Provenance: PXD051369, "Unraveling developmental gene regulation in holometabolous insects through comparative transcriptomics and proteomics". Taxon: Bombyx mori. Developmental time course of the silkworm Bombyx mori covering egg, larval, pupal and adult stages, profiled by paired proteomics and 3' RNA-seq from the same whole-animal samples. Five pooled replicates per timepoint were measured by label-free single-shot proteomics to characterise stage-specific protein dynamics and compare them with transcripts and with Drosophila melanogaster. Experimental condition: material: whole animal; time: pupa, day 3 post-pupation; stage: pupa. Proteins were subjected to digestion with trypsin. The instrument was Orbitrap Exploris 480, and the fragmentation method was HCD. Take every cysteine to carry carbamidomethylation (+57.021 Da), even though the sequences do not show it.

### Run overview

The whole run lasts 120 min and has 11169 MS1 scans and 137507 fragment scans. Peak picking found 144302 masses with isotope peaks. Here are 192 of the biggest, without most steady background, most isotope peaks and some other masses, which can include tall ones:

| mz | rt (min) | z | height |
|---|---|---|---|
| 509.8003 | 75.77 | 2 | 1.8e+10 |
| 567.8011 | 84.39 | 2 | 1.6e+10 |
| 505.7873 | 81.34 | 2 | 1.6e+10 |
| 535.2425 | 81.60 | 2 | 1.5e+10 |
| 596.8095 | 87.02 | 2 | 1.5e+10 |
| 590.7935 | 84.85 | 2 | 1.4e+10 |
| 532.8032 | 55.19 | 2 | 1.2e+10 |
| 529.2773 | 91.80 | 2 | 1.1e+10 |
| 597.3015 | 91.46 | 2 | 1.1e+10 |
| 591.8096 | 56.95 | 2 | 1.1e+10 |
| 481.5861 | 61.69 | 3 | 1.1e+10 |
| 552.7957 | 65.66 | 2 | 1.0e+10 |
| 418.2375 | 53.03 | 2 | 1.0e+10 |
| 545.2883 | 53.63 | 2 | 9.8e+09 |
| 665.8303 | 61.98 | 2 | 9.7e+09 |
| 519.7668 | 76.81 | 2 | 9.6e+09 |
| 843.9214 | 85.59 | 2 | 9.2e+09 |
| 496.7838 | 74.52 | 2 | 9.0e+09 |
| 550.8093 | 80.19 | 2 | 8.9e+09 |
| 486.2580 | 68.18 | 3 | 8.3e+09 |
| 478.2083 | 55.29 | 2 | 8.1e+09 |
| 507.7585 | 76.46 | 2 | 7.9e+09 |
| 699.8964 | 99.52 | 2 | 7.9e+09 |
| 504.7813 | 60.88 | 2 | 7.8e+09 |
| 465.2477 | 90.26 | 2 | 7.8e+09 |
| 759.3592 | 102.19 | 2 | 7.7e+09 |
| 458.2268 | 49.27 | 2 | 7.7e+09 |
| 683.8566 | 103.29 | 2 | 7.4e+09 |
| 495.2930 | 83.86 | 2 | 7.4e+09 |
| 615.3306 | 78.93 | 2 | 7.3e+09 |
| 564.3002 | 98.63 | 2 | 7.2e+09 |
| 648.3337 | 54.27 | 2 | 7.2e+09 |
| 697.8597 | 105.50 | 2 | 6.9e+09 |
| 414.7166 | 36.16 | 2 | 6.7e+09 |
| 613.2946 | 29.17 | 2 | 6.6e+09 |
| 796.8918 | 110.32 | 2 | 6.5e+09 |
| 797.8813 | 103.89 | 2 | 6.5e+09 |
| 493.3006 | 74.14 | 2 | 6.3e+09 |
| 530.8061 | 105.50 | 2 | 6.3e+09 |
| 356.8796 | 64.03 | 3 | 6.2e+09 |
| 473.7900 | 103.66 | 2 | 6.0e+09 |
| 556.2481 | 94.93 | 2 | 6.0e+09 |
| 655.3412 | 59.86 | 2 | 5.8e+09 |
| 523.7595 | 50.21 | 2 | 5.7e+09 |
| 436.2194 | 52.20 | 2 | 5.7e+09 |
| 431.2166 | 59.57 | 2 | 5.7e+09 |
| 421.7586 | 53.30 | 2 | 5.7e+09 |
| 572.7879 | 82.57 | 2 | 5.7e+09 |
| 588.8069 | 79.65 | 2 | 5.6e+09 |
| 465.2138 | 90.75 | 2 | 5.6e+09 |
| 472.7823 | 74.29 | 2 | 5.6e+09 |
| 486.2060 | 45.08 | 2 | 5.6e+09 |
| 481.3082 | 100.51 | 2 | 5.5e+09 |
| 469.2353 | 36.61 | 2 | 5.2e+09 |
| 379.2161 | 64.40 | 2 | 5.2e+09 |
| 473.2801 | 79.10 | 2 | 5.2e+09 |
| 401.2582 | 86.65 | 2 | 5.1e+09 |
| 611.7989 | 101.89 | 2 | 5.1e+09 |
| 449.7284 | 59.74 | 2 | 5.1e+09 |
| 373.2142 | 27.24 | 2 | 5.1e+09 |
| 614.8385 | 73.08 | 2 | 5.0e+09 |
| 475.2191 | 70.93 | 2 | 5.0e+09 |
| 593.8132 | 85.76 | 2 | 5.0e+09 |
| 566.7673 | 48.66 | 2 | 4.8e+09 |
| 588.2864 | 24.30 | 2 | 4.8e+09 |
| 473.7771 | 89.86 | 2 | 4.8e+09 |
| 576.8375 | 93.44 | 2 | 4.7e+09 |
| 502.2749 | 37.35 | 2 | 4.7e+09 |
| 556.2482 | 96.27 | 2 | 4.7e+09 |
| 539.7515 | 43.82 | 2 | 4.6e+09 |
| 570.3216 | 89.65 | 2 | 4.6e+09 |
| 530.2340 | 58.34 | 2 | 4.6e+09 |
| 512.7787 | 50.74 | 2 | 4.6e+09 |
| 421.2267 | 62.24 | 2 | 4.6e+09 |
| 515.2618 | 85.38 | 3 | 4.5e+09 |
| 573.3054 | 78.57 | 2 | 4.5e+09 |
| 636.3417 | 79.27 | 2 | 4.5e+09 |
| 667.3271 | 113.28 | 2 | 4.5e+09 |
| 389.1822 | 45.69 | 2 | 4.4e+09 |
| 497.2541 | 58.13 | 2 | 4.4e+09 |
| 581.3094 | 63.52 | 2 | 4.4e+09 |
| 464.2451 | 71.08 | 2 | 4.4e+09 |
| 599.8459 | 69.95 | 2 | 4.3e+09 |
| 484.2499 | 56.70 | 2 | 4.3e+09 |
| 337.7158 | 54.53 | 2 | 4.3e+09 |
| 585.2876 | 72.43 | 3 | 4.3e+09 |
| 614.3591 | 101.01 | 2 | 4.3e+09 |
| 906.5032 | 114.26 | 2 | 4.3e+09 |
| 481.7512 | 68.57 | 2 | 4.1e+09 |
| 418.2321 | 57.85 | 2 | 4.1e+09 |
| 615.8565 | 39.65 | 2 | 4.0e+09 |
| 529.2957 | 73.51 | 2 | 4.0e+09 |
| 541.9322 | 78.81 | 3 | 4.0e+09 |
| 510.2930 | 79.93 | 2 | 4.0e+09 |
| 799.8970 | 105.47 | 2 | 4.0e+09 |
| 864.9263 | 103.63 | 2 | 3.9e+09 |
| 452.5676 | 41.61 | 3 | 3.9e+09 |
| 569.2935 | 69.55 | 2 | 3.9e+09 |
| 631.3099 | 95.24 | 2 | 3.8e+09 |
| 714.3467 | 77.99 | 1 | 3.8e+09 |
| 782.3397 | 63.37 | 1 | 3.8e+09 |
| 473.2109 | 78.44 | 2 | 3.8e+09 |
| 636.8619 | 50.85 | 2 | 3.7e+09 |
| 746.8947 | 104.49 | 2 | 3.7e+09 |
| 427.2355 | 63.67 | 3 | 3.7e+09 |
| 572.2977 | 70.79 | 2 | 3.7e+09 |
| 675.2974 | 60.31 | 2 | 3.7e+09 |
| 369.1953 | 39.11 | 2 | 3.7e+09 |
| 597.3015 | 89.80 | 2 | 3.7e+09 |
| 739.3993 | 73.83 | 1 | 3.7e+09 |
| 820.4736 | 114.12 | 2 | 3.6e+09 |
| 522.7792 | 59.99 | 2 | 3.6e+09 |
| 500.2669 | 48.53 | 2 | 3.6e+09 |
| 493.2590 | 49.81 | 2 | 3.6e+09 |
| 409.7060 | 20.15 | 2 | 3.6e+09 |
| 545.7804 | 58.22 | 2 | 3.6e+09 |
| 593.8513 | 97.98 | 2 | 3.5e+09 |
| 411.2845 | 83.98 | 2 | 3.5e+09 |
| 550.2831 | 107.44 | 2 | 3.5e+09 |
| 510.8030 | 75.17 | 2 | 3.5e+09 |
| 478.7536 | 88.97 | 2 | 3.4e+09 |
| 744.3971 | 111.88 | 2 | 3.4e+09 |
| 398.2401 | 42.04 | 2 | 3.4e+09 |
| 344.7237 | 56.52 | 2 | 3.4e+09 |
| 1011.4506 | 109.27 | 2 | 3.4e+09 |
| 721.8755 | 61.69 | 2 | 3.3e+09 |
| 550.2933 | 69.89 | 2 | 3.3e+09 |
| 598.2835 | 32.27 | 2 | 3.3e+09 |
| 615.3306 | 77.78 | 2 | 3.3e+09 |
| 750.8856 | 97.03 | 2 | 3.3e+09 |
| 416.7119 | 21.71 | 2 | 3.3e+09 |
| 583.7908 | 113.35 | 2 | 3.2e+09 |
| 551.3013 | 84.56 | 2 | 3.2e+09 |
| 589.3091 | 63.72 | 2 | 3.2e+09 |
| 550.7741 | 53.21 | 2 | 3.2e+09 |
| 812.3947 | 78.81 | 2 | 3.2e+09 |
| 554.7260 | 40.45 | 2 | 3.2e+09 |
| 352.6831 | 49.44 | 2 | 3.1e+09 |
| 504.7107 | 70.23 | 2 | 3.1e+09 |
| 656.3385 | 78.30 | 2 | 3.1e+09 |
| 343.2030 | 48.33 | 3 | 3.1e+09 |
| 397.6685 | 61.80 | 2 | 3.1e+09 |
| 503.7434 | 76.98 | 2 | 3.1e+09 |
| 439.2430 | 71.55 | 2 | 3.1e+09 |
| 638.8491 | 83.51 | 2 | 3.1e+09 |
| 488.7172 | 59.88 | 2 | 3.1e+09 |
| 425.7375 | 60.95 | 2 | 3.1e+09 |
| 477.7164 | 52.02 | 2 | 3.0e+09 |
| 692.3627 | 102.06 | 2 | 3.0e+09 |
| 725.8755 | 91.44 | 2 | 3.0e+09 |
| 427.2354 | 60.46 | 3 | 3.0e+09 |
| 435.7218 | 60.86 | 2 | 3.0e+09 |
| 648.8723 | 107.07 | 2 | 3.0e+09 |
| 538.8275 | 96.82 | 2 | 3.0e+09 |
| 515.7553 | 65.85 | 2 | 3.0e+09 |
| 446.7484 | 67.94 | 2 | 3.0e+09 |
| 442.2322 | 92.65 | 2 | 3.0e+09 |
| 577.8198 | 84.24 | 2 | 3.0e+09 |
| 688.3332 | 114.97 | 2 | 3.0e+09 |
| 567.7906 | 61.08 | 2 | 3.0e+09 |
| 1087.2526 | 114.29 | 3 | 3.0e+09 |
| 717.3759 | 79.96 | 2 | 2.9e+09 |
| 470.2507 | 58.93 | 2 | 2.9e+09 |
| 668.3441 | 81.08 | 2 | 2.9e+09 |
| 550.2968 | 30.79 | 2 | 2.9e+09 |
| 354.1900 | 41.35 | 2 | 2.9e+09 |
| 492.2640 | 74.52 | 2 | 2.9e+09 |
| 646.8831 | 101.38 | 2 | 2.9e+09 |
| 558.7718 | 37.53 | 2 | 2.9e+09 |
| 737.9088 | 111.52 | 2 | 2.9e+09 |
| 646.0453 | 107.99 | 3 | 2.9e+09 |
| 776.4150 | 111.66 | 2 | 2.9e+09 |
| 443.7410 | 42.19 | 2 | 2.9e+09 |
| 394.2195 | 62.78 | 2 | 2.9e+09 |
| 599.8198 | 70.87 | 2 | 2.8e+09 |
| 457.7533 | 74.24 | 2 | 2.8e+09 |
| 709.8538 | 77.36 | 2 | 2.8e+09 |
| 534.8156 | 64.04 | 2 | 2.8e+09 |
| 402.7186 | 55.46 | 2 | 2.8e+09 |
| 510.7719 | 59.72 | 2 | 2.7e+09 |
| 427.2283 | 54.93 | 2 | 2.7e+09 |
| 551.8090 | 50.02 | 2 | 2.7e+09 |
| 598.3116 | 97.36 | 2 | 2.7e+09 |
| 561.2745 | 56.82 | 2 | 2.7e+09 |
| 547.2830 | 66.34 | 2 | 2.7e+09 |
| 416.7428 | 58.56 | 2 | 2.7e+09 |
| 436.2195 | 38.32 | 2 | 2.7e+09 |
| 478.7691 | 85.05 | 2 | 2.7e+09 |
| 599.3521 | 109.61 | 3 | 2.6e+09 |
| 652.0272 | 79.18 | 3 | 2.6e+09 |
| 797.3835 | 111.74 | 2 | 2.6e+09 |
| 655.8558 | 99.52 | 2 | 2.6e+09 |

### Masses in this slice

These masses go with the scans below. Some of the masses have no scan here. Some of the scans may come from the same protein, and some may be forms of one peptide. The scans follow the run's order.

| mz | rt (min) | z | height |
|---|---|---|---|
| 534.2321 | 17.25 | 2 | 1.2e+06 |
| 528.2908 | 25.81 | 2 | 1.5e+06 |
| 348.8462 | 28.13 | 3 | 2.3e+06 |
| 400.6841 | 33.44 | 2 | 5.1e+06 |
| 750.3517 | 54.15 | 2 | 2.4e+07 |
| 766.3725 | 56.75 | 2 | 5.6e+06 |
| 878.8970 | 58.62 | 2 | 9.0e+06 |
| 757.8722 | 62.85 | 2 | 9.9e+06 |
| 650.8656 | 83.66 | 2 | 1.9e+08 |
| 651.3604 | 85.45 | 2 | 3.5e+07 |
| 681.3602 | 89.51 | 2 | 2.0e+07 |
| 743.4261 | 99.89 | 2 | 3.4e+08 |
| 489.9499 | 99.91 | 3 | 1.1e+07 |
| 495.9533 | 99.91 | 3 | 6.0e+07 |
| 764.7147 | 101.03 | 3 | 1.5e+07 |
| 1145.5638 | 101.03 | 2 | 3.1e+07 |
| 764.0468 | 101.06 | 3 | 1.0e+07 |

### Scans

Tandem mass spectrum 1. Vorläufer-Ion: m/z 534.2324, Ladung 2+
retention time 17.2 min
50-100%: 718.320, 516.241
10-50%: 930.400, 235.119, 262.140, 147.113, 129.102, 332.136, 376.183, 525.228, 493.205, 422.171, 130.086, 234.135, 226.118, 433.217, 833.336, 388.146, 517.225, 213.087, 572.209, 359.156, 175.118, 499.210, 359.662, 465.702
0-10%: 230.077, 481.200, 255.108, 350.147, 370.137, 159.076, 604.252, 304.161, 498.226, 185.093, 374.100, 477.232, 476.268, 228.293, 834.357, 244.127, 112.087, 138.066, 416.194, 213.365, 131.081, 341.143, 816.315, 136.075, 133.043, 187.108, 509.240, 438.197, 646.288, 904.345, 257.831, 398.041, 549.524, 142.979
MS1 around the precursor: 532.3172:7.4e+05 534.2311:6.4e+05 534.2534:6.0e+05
Rank 1: HPDPQACDK, 0.99
Source protein: Chitin-binding type-2 domain-containing protein (A0A8R2AM20)
Ion assignments: y6 at 718.320, y8 at 930.400, b2 at 235.119, y2 at 262.140, y1 at 147.113, y1-H2O at 129.102, b3-H2O at 332.136, precursor-H2O 2+ at 525.228, y4 at 493.205, y3 at 422.171, y1-NH3 at 130.086, int. PQ at 226.118, y7 at 833.336, int. PD at 213.087, y6 2+ at 359.662, y8 2+ at 465.702, b3 at 350.147, int. PD-CO at 185.093, y2-H2O at 244.127, int. DPQ at 341.143, y7-NH3 at 816.315, imm(C(cam)) at 133.043, int. PDPQ at 438.197, b6 at 646.288

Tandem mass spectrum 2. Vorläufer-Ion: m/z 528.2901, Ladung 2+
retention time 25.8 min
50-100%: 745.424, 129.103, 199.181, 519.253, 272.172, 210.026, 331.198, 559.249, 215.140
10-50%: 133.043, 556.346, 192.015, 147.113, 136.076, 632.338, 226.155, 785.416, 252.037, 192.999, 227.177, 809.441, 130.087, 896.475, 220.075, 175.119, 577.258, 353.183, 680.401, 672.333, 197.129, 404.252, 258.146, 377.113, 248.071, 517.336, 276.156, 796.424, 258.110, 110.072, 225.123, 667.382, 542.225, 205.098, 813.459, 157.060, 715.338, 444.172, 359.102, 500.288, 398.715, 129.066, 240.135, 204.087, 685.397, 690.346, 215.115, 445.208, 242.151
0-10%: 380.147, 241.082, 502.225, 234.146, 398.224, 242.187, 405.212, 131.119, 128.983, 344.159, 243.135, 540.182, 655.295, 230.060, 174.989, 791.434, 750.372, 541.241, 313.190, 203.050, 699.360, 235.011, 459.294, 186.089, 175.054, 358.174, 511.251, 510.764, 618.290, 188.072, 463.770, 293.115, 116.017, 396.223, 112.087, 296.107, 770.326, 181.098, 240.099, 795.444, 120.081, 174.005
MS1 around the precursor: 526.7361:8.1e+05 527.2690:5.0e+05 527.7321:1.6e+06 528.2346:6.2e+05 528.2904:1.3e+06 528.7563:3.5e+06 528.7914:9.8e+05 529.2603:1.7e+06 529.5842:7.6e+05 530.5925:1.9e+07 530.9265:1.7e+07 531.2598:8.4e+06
Rank 1: ELQEPKPSK, 0.99
Source protein: Chitin-binding type-2 domain-containing protein (A0A8R2AM20)
Ion assignments: y1-H2O at 129.103, y3 at 331.198, a2 at 215.140, y5 at 556.346, y1 at 147.113, y1-NH3 at 130.087, b3-H2O at 353.183, y7-NH3 at 796.424, b2-H2O at 225.123, y6-H2O at 667.382, y7-NH3 2+ at 398.715, y6 at 685.397, y2 at 234.146, y7-H2O 2+ at 398.224, b2 at 243.135, y3-H2O at 313.190, y4 at 459.294, y8 2+ at 463.770, y7-H2O at 795.444
Probably co-isolated: CSEYLKEK, charge 2, m/z 528.76; its peaks: b2 at 248.071, y2 at 276.156, b3 at 377.113, y3 at 404.252, y4 at 517.336, y5 at 680.401, y6 at 809.441, y7 at 896.475

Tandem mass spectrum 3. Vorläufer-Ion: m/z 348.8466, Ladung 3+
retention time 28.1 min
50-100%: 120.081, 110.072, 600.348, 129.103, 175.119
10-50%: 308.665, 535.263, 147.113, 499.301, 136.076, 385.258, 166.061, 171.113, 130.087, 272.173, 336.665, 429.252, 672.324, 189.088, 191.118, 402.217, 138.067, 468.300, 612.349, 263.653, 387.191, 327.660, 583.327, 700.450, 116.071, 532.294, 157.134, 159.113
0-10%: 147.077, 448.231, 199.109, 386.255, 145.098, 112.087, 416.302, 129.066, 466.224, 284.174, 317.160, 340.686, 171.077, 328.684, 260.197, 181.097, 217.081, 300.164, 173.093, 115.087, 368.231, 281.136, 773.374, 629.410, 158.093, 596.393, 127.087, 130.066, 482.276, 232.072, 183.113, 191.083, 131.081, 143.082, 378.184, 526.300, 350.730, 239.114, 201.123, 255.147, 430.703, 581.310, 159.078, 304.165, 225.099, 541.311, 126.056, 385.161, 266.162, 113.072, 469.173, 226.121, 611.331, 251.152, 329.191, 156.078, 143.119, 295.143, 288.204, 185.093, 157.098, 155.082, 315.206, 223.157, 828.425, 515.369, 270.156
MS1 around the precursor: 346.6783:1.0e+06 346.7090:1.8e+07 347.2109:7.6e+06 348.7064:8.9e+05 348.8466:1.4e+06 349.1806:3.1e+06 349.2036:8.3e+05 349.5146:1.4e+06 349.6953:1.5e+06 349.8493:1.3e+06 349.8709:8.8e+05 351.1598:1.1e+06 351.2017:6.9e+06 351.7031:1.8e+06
Rank 1: IASTHSSWR, 0.99
Source protein: aralkylamine N-acetyltransferase (AANAT, A0EM56)
Ion assignments: imm(H) at 110.072, y1 at 175.119, y4 at 535.263, y5 2+ at 336.665, y5 at 672.324, y6 2+ at 387.191, y5-H2O 2+ at 327.660, a2 at 157.134, y3 at 448.231, imm(R-NH3) at 112.087, y8 2+ at 466.224, y6 at 773.374, y1-NH3 at 158.093, y6-H2O 2+ at 378.184, y7 2+ at 430.703

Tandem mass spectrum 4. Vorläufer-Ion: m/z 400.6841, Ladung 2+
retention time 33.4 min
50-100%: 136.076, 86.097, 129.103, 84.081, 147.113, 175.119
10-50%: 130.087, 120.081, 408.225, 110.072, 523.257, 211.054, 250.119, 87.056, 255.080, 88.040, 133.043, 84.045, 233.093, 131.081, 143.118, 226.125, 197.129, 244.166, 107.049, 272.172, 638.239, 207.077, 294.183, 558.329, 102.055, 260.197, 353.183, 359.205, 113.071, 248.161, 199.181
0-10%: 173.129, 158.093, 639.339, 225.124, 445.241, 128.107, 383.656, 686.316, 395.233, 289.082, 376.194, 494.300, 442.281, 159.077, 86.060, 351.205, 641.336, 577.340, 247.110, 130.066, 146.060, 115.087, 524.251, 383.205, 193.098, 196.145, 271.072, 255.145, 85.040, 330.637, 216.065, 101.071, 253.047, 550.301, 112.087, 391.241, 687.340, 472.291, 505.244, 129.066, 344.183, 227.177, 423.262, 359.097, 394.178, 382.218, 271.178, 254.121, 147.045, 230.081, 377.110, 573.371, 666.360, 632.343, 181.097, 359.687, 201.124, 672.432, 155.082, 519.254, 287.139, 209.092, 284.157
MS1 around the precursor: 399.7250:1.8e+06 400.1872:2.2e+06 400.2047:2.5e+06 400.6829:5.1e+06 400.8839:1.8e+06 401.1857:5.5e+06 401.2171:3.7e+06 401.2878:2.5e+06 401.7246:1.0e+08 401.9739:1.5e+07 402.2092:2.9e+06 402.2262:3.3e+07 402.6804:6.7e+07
Rank 1: NYDGGFK, 0.95
Source protein: 3-hydroxyisobutyrate dehydrogenase (Hibadh, B3GQU6)
Ion assignments: imm(Y) at 136.076, y1-H2O at 129.103, imm(K-NH3) at 84.081, y1 at 147.113, y1-NH3 at 130.087, imm(F) at 120.081, y4 at 408.225, y5 at 523.257, a2 at 250.119, a1 at 87.056, imm(D) at 88.040, y2 at 294.183, y6 at 686.316, y3 at 351.205, y5-H2O at 505.244

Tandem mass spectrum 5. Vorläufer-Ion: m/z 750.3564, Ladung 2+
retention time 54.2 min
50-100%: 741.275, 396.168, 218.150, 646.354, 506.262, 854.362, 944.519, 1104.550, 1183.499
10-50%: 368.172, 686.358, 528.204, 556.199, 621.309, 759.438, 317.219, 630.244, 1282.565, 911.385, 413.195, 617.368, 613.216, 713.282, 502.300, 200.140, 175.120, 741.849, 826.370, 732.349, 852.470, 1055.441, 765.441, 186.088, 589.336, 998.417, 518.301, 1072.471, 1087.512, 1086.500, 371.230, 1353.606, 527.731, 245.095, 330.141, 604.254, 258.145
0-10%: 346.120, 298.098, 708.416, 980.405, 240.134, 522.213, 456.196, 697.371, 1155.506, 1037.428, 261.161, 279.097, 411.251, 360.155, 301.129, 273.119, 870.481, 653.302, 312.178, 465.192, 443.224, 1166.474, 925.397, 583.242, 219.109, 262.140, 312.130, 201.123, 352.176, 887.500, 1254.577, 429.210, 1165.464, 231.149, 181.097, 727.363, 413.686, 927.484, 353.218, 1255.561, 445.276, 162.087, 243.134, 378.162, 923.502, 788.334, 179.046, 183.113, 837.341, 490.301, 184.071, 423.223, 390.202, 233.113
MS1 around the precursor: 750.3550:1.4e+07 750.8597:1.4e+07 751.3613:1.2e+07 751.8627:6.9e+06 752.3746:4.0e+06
Rank 1: QFHCGE(-h2o)IGSGQVAK, 0.90
Source protein: 3-hydroxyisobutyrate dehydrogenase (Hibadh, B3GQU6)
Ion assignments: b6 at 741.275, b3-NH3 at 396.168, y2 at 218.150, y7 at 646.354, b7 at 854.362, b11 at 1183.499, b4-NH3 at 556.199, y8 at 759.438, y3 at 317.219, b5 at 630.244, b12 at 1282.565, b8 at 911.385, b3 at 413.195, b5-NH3 at 613.216, a6 at 713.282, y5 at 502.300, y2-H2O at 200.140, precursor-NH3 2+ at 741.849, a7 at 826.370, b10 at 1055.441, int. GQ at 186.088, y6 at 589.336, b9 at 998.417, y11 at 1087.512, b13 at 1353.606, int. GSGQ at 330.141, int. IGS at 258.145, int. HC at 298.098, b9-H2O at 980.405, int. IGS-H2O at 240.134, b8 2+ at 456.196, a11 at 1155.506, b10-H2O at 1037.428, int. SGQ at 273.119, b11-NH3 at 1166.474, b11-H2O 2+ at 583.242, y2-NH3 at 201.123, a12 at 1254.577, y10 at 927.484, y4 at 445.276, b7-NH3 at 837.341

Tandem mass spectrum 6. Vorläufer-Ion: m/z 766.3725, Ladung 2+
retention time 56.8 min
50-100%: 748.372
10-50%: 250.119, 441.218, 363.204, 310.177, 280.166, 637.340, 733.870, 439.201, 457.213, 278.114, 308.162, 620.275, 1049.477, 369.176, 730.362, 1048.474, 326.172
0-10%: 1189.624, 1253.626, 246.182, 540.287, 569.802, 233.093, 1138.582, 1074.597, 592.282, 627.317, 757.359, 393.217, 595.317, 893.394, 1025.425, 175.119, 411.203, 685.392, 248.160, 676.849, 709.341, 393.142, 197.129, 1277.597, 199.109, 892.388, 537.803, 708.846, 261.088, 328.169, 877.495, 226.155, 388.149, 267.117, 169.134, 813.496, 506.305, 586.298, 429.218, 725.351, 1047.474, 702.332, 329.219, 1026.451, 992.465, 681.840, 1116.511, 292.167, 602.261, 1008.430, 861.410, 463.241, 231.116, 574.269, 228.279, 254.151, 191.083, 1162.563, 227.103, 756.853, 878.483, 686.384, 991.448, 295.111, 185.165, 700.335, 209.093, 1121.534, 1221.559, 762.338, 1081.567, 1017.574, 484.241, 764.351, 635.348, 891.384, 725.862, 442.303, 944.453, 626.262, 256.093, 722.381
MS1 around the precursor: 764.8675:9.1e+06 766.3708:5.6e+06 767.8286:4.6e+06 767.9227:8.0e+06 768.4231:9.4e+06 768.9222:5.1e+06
Rank 1: NYDGGFKNELM(ox)VK via the M+1 peak, 0.99
Source protein: 3-hydroxyisobutyrate dehydrogenase (Hibadh, B3GQU6)
Ion assignments: a2 at 250.119, precursor-CH4SO 2+ at 733.870, b2 at 278.114, y11-CH4SO at 1189.624, y11 at 1253.626, y2 at 246.182, y10 2+ at 569.802, y10 at 1138.582, y10-CH4SO at 1074.597, y11 2+ at 627.317, precursor-NH3 2+ at 757.359, y3 at 393.217, y11-CH4SO 2+ at 595.317, b9 at 1025.425, y6-CH4SO at 685.392, y12-CH4SO 2+ at 676.849, y12 2+ iso1 at 709.341, b3 at 393.142, y10-CH4SO 2+ at 537.803, y12 2+ at 708.846, b2-NH3 at 261.088, y7 at 877.495, y4 at 506.305, y3-CH4SO at 329.219, precursor-H2O 2+ at 756.853, y12-NH3 2+ at 700.335, b11-CH4SO at 1221.559, y9 at 1081.567, y9-CH4SO at 1017.574, b7-H2O at 764.351, y5 at 635.348, y4-CH4SO at 442.303

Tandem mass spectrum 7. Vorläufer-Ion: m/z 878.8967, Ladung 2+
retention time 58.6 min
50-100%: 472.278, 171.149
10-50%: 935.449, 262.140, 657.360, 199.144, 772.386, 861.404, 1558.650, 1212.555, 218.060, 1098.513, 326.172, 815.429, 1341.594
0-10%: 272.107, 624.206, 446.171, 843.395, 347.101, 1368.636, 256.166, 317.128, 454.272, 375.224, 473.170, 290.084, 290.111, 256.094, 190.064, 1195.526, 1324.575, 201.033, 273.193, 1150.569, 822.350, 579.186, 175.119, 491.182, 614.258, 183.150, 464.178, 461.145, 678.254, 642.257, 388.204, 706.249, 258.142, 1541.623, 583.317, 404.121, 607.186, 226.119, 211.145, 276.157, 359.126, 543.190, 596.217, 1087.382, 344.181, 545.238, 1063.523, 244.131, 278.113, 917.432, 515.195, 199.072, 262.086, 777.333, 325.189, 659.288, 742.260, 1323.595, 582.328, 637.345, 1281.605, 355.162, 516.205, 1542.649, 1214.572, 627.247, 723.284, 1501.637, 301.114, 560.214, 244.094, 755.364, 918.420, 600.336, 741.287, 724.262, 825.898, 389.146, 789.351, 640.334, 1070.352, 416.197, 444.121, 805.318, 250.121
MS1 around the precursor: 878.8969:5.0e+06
Rank 1: VVGCENYYDGQPLDK, 0.99
Source protein: Chitin-binding type-2 domain-containing protein (A0A8R2AM20)
Ion assignments: y4 at 472.278, a2 at 171.149, y8 at 935.449, y2 at 262.140, y6 at 657.360, b2 at 199.144, y7 at 772.386, y13 at 1558.650, y10 at 1212.555, int. GC at 218.060, y9 at 1098.513, int. PLD at 326.172, y11 at 1341.594, int. VGCE at 446.171, int. GCE at 347.101, b3 at 256.166, int. VGC at 317.128, y3 at 375.224, int. GC-CO at 190.064, y10-NH3 at 1195.526, y11-NH3 at 1324.575, b7 at 822.350, int. PL-CO at 183.150, int. YDGQ at 464.178, int. GCEN at 461.145, b6-NH3 at 642.257, a4 at 388.204, y13-NH3 at 1541.623, int. CEN at 404.121, int. QP at 226.119, int. PL at 211.145, b5 at 545.238, y2-H2O at 244.131, int. NY at 278.113, y8-H2O at 917.432, b6 at 659.288, y11-H2O at 1323.595, y5-H2O at 582.328, y12 at 1501.637, int. DGQ at 301.114, int. EN at 244.094, y7-NH3 at 755.364, y8-NH3 at 918.420, y5 at 600.336, y6-NH3 at 640.334, b4 at 416.197, b7-NH3 at 805.318, int. NY-CO at 250.121

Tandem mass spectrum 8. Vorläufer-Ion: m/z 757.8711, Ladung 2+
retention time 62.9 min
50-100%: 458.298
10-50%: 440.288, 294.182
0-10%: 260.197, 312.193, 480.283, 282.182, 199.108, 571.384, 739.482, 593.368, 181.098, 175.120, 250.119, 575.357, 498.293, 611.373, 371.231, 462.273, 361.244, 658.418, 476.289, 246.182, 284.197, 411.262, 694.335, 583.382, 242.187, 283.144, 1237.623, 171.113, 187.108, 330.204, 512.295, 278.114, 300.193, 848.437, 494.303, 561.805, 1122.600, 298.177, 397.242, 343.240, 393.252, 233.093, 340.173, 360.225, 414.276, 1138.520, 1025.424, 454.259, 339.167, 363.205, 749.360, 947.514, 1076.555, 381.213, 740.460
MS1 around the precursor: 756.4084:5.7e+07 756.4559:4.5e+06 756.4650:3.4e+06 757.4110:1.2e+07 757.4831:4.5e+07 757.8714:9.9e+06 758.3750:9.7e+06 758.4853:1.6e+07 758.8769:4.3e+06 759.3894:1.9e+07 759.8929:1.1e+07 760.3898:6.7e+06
Rank 1: NYDGGFKNELMVK, 0.90
Source protein: 3-hydroxyisobutyrate dehydrogenase (Hibadh, B3GQU6)
Ion assignments: a2 at 250.119, y2 at 246.182, y11 at 1237.623, b2 at 278.114, y10 2+ at 561.805, y10 at 1122.600, b10 at 1138.520, precursor-NH3 2+ at 749.360

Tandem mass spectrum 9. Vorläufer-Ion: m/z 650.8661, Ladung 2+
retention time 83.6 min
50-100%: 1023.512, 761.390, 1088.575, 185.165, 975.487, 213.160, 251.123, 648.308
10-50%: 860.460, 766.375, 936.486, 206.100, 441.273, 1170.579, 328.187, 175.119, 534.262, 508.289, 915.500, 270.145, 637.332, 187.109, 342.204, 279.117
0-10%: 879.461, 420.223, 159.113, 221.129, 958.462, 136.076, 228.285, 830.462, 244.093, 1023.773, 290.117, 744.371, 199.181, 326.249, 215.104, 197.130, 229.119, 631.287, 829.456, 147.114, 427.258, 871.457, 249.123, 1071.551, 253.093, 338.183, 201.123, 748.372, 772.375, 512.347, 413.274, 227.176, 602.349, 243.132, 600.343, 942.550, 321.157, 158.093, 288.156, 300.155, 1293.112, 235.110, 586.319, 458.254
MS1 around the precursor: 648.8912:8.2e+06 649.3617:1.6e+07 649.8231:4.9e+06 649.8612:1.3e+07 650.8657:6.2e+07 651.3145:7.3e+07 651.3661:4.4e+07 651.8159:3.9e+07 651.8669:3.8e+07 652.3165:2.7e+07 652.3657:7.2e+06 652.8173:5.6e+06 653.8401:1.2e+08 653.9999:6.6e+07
Rank 1: VLLDVLNNSSAR, 0.99
Source protein: 3-hydroxyisobutyrate dehydrogenase (Hibadh, B3GQU6)
Ion assignments: y7 at 761.390, y10 at 1088.575, a2 at 185.165, y9 at 975.487, b2 at 213.160, y6 at 648.308, y8 at 860.460, b4 at 441.273, int. LDV at 328.187, y1 at 175.119, y5 at 534.262, int. DV-CO at 187.109, int. LLD at 342.204, y4 at 420.223, y9-NH3 at 958.462, y7-NH3 at 744.371, int. LL-CO at 199.181, b3 at 326.249, int. DV at 215.104, int. LD at 229.119, y6-NH3 at 631.287, y10-NH3 at 1071.551, int. LD-CO at 201.123, int. LL at 227.176, y1-NH3 at 158.093

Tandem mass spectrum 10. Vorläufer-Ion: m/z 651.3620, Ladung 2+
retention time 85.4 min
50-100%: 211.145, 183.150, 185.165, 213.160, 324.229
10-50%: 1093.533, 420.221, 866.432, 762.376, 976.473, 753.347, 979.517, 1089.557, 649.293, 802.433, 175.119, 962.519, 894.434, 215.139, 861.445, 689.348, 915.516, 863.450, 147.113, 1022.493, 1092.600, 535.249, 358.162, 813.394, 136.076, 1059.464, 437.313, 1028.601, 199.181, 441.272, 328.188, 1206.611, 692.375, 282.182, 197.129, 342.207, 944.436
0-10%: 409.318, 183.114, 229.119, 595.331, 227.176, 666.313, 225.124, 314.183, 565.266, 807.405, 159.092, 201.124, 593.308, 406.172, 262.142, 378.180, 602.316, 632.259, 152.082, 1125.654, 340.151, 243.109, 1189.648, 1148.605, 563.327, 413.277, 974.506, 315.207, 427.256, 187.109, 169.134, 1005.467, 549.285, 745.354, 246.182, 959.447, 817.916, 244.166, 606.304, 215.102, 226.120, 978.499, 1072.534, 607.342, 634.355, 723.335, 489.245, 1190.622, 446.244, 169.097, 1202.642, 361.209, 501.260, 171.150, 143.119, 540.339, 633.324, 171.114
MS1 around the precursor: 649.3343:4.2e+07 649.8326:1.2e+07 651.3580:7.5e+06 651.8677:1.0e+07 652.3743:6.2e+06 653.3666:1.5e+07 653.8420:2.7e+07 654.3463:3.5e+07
Compared with scan 9, this peptide measures about 0.99 Da heavier. Recurring here: scan 9's b2, b4, y1 and y4. Moved by the same mass: that scan's y5 to 535.249, y6 to 649.293, y7 to 762.376, y8 to 861.445, y9 to 976.473.
Rank 1: VLLDVLNN(deam)SSAR, 0.90
Source protein: 3-hydroxyisobutyrate dehydrogenase (Hibadh, B3GQU6)
Ion assignments: a2 at 185.165, b2 at 213.160, y4 at 420.221, y7 at 762.376, y9 at 976.473, y10 at 1089.557, y6 at 649.293, y1 at 175.119, y8 at 861.445, y5 at 535.249, b4 at 441.272, int. LDV at 328.188, y11-NH3 2+ at 593.308, y6-NH3 at 632.259, a4 at 413.277, y7-NH3 at 745.354, y9-NH3 at 959.447, y10-NH3 at 1072.534, y11 at 1202.642, b5 at 540.339

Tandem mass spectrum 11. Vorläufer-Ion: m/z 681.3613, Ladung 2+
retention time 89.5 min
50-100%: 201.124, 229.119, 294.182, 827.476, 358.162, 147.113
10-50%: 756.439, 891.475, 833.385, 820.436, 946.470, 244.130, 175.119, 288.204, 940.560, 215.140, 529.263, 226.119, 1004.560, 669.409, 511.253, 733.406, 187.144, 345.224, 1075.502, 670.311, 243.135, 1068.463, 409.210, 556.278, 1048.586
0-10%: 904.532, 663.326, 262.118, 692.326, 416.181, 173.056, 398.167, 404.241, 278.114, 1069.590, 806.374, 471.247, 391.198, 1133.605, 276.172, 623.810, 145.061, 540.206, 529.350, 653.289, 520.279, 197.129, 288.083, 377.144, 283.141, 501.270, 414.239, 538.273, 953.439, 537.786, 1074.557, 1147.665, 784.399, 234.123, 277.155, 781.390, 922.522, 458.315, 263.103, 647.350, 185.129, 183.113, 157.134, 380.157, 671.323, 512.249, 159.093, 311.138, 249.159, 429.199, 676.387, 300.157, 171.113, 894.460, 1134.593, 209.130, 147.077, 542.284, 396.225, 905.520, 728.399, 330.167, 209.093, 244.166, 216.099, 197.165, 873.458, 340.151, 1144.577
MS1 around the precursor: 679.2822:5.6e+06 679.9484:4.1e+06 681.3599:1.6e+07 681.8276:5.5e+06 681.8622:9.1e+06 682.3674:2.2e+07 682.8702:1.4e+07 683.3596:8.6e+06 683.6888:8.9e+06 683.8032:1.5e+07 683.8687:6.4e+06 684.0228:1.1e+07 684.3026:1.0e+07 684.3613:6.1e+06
Rank 1: DLELASGM(ox)ALGIR, 0.99
Source protein: 3-hydroxyisobutyrate dehydrogenase (Hibadh, B3GQU6)
Ion assignments: a2 at 201.124, b2 at 229.119, y9-CH4SO at 827.476, b3 at 358.162, y8-CH4SO at 756.439, y9 at 891.475, y8 at 820.436, y1 at 175.119, y2 at 288.204, y10-CH4SO at 940.560, y10 at 1004.560, y7-CH4SO at 669.409, y7 at 733.406, y3 at 345.224, b4 at 471.247, y11 at 1133.605, y5 at 529.350, y4 at 458.315, y6 at 676.387, b5 at 542.284, a3 at 330.167, int. ASG at 216.099, y9-H2O at 873.458, b3-H2O at 340.151

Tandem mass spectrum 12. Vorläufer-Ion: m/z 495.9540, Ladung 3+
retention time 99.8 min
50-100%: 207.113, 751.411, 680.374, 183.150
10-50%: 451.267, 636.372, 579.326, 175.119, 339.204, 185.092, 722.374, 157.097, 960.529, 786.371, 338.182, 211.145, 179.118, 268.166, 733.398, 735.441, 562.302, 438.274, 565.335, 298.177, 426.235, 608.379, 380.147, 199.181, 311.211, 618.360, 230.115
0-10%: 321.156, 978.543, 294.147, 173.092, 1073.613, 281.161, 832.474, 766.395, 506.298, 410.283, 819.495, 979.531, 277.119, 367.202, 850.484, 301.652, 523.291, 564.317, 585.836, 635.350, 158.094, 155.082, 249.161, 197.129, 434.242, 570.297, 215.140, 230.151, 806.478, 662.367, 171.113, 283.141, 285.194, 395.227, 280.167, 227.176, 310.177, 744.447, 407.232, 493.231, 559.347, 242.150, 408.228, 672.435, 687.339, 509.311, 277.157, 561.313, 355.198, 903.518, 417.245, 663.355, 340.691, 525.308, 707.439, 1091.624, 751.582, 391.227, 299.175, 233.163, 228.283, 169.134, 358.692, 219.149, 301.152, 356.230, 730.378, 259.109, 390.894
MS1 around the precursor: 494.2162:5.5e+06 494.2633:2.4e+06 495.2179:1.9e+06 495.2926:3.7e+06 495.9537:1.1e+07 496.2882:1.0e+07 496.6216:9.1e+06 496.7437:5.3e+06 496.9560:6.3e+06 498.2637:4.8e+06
Rank 1: SPIPLGAVATQLYR, 0.99
Source protein: 3-hydroxyisobutyrate dehydrogenase (Hibadh, B3GQU6)
Ion assignments: y6 at 751.411, y5 at 680.374, int. PI-CO at 183.150, y3 at 451.267, b7 at 636.372, y4 at 579.326, y1 at 175.119, int. PLGA at 339.204, b2 at 185.092, a2 at 157.097, y9-H2O at 960.529, y2 at 338.182, int. PI at 211.145, int. PLG at 268.166, y6-H2O at 733.398, b8 at 735.441, y4-NH3 at 562.302, int. PLGAV at 438.274, b6 at 565.335, b3 at 298.177, a7 at 608.379, b7-H2O at 618.360, int. TQ at 230.115, y2-NH3 at 321.156, y9 at 978.543, int. AT at 173.092, y10-H2O at 1073.613, y7-H2O at 832.474, y6-H2O 2+ at 367.202, y7 at 850.484, y11-H2O 2+ at 585.836, y1-NH3 at 158.094, int. AT-H2O at 155.082, int. LY-CO at 249.161, y3-NH3 at 434.242, b9 at 806.478, y5-H2O at 662.367, int. LG at 171.113, int. ATQ-H2O at 283.141, b4 at 395.227, b3-H2O at 280.167, int. QL at 242.150, int. PLGAVA at 509.311, int. LY at 277.157, y4-H2O at 561.313, y5 2+ at 340.691, y10 at 1091.624, int. ATQ at 301.152

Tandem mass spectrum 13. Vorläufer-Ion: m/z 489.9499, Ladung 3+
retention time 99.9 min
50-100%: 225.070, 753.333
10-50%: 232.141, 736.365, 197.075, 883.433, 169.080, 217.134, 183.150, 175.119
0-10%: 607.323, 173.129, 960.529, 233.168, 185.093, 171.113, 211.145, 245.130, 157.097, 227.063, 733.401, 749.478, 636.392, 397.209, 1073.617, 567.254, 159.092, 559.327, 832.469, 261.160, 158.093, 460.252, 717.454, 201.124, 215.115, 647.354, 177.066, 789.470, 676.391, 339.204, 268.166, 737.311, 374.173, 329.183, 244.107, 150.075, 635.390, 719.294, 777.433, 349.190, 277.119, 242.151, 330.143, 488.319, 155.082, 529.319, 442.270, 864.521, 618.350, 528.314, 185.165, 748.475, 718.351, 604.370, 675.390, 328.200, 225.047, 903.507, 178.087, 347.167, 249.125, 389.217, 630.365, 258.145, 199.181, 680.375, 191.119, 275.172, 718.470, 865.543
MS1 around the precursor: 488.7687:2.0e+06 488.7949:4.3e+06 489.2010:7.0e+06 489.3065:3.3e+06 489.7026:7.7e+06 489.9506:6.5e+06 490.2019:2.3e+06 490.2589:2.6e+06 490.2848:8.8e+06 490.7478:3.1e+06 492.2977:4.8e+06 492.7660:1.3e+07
Rank 1: none found

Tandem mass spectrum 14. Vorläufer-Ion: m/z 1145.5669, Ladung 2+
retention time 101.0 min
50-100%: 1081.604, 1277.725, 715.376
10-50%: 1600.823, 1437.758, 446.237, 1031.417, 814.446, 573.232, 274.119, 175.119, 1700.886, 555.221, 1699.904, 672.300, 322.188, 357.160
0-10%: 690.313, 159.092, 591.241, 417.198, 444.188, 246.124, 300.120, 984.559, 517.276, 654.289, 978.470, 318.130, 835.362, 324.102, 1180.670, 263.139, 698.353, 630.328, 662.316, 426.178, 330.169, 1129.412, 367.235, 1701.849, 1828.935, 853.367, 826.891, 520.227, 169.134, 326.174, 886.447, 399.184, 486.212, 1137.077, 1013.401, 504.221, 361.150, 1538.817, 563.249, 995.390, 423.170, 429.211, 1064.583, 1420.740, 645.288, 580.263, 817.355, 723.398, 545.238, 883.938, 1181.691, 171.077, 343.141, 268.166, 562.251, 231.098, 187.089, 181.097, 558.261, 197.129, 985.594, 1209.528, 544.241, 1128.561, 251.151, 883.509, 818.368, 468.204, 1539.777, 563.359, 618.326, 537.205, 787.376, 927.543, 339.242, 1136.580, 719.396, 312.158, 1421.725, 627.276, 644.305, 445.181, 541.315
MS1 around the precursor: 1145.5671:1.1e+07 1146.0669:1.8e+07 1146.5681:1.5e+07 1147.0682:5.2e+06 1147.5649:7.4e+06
Rank 1: SWSTEVYCPVPGLVPTAPSSR, 0.99
Source protein: 3-hydroxyisobutyrate dehydrogenase (Hibadh, B3GQU6)
Ion assignments: y11 at 1081.604, y13 at 1277.725, y7 at 715.376, y15 at 1600.823, y14 at 1437.758, y4 at 446.237, y8 at 814.446, b5-H2O at 573.232, b2 at 274.119, y1 at 175.119, y16 at 1699.904, b6-H2O at 672.300, int. CPV at 357.160, b6 at 690.313, imm(W) at 159.092, b5 at 591.241, int. STEV at 417.198, b4-H2O at 444.188, a2 at 246.124, int. STE-H2O at 300.120, y10 at 984.559, y5 at 517.276, int. STE at 318.130, b7-H2O at 835.362, int. YC at 324.102, y12 at 1180.670, int. VY at 263.139, y7-NH3 at 698.353, a6 at 662.316, int. TEV at 330.169, int. VPGL at 367.235, y17 at 1828.935, b7 at 853.367, int. VYCP at 520.227, int. PV-CO at 169.134, b8 at 1013.401, b3 at 361.150, a5 at 563.249, b8-H2O at 995.390, int. VYC at 423.170, y4-NH3 at 429.211, y11-NH3 at 1064.583, y14-NH3 at 1420.740, b3-H2O at 343.141, int. PGL at 268.166, int. TE at 231.098, int. PV at 197.129, b10 at 1209.528, int. PVPGLV at 563.359, y6 at 618.326, int. TEV-H2O at 312.158

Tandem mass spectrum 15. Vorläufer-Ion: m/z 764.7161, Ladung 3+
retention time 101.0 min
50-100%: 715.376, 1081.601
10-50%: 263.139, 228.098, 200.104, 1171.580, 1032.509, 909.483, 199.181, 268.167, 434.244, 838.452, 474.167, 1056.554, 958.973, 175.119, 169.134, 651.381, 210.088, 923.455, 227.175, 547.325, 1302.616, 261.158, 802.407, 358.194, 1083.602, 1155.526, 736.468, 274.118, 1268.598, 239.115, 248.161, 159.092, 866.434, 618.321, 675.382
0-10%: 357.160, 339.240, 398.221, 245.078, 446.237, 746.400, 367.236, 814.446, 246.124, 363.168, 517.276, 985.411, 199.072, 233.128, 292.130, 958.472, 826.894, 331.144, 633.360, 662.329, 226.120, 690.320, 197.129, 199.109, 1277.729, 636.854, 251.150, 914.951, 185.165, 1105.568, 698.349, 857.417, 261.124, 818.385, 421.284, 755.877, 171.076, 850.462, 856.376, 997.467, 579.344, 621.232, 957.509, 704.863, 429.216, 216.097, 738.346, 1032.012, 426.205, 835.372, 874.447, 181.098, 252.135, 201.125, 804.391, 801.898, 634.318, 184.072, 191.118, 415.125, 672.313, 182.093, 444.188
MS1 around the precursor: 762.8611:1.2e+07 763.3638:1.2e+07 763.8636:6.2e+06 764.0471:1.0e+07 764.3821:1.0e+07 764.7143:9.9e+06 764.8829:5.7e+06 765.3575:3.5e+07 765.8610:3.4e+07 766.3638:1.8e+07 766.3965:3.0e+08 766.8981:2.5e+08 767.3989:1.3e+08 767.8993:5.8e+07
Rank 1: SWSTEVYCPVPGLVPTAPSSR via the M+2 peak, 0.99
Source protein: 3-hydroxyisobutyrate dehydrogenase (Hibadh, B3GQU6)
Ion assignments: y7 at 715.376, y11 at 1081.601, int. PGL at 268.167, y1 at 175.119, y7 2+ at 358.194, b2 at 274.118, imm(W) at 159.092, y6 at 618.321, int. CPV at 357.160, y4 at 446.237, int. VPGL at 367.236, y8 at 814.446, a2 at 246.124, y5 at 517.276, b6 at 690.320, y13 at 1277.729, y7-NH3 at 698.349, y16 2+ at 850.462, y4-NH3 at 429.216, b7-H2O at 835.372, b4-H2O at 444.188

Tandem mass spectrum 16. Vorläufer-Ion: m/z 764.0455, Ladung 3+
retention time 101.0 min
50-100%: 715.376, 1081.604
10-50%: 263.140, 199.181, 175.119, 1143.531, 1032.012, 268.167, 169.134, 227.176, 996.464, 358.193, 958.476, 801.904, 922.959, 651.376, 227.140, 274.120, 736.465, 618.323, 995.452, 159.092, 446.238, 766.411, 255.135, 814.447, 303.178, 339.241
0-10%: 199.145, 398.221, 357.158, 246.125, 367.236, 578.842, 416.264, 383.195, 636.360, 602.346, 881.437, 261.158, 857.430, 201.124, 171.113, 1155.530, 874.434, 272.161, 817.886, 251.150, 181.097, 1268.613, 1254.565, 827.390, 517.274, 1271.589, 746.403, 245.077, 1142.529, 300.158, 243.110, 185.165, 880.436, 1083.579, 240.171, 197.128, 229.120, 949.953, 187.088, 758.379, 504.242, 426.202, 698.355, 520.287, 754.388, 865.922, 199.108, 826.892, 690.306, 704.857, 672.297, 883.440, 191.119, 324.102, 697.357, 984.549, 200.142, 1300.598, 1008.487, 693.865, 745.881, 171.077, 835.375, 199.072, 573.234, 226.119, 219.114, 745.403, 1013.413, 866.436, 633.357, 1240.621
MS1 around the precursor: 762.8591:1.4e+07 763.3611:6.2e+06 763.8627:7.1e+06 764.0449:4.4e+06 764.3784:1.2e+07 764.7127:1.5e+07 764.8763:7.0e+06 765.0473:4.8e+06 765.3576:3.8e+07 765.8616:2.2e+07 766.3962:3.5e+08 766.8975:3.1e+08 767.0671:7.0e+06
The same neutral mass as scan 14, in a different charge state and at about the same time. The peaks in common include that scan's y1, y4, y5, y6, y7, y8, y10 and y11.
Rank 1: SWSTEVYCPVPGLVPTAPSSR, 0.99
Source protein: 3-hydroxyisobutyrate dehydrogenase (Hibadh, B3GQU6)
Ion assignments: y7 at 715.376, y11 at 1081.604, y1 at 175.119, int. PGL at 268.167, y7 2+ at 358.193, b2 at 274.120, y6 at 618.323, imm(W) at 159.092, y4 at 446.238, y8 at 814.447, int. CPV at 357.158, a2 at 246.125, int. VPGL at 367.236, y5 at 517.274, precursor-NH3 3+ at 758.379, y7-NH3 at 698.355, b6 at 690.306, b6-H2O at 672.297, y7-H2O at 697.357, y10 at 984.549, b7-H2O at 835.375, b5-H2O at 573.234, b8 at 1013.413

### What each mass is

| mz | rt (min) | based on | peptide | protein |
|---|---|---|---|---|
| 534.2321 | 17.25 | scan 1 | HPDPQACDK | Chitin-binding type-2 domain-containing protein (A0A8R2AM20) |
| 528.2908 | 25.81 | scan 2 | ELQEPKPSK | Chitin-binding type-2 domain-containing protein (A0A8R2AM20) |
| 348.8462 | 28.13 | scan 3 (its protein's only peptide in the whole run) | IASTHSSWR | AANAT (rests on one peptide) |
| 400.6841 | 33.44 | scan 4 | NYDGGFK | Hibadh |
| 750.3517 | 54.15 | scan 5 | QFHCGE(-h2o)IGSGQVAK | Hibadh |
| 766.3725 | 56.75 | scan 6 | NYDGGFKNELM(ox)VK via the M+1 peak | Hibadh |
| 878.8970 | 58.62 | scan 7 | VVGCENYYDGQPLDK | Chitin-binding type-2 domain-containing protein (A0A8R2AM20) |
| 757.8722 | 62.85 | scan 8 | NYDGGFKNELMVK | Hibadh |
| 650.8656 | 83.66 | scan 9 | VLLDVLNNSSAR | Hibadh |
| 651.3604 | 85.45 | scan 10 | VLLDVLNN(deam)SSAR | Hibadh |
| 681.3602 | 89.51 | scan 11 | DLELASGM(ox)ALGIR | Hibadh |
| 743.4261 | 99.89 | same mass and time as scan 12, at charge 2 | SPIPLGAVATQLYR | Hibadh |
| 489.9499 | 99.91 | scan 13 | not assigned | - |
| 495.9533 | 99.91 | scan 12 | SPIPLGAVATQLYR | Hibadh |
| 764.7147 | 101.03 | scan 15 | SWSTEVYCPVPGLVPTAPSSR via the M+2 peak | Hibadh |
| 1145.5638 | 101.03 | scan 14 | SWSTEVYCPVPGLVPTAPSSR | Hibadh |
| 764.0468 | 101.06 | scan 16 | SWSTEVYCPVPGLVPTAPSSR | Hibadh |

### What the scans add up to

- Scans 1, 2 and 7: 3 peptides of Chitin-binding type-2 domain-containing protein (A0A8R2AM20). These scans cover residues 80-88, 99-107 and 218-232 of its 239 residues.
- Scans 4, 5, 6, 8, 9, 10, 11, 12, 14, 15 and 16: 7 peptides of 3-hydroxyisobutyrate dehydrogenase (Hibadh, B3GQU6). These scans cover residues 182-195 and 225-297 of its 322 residues.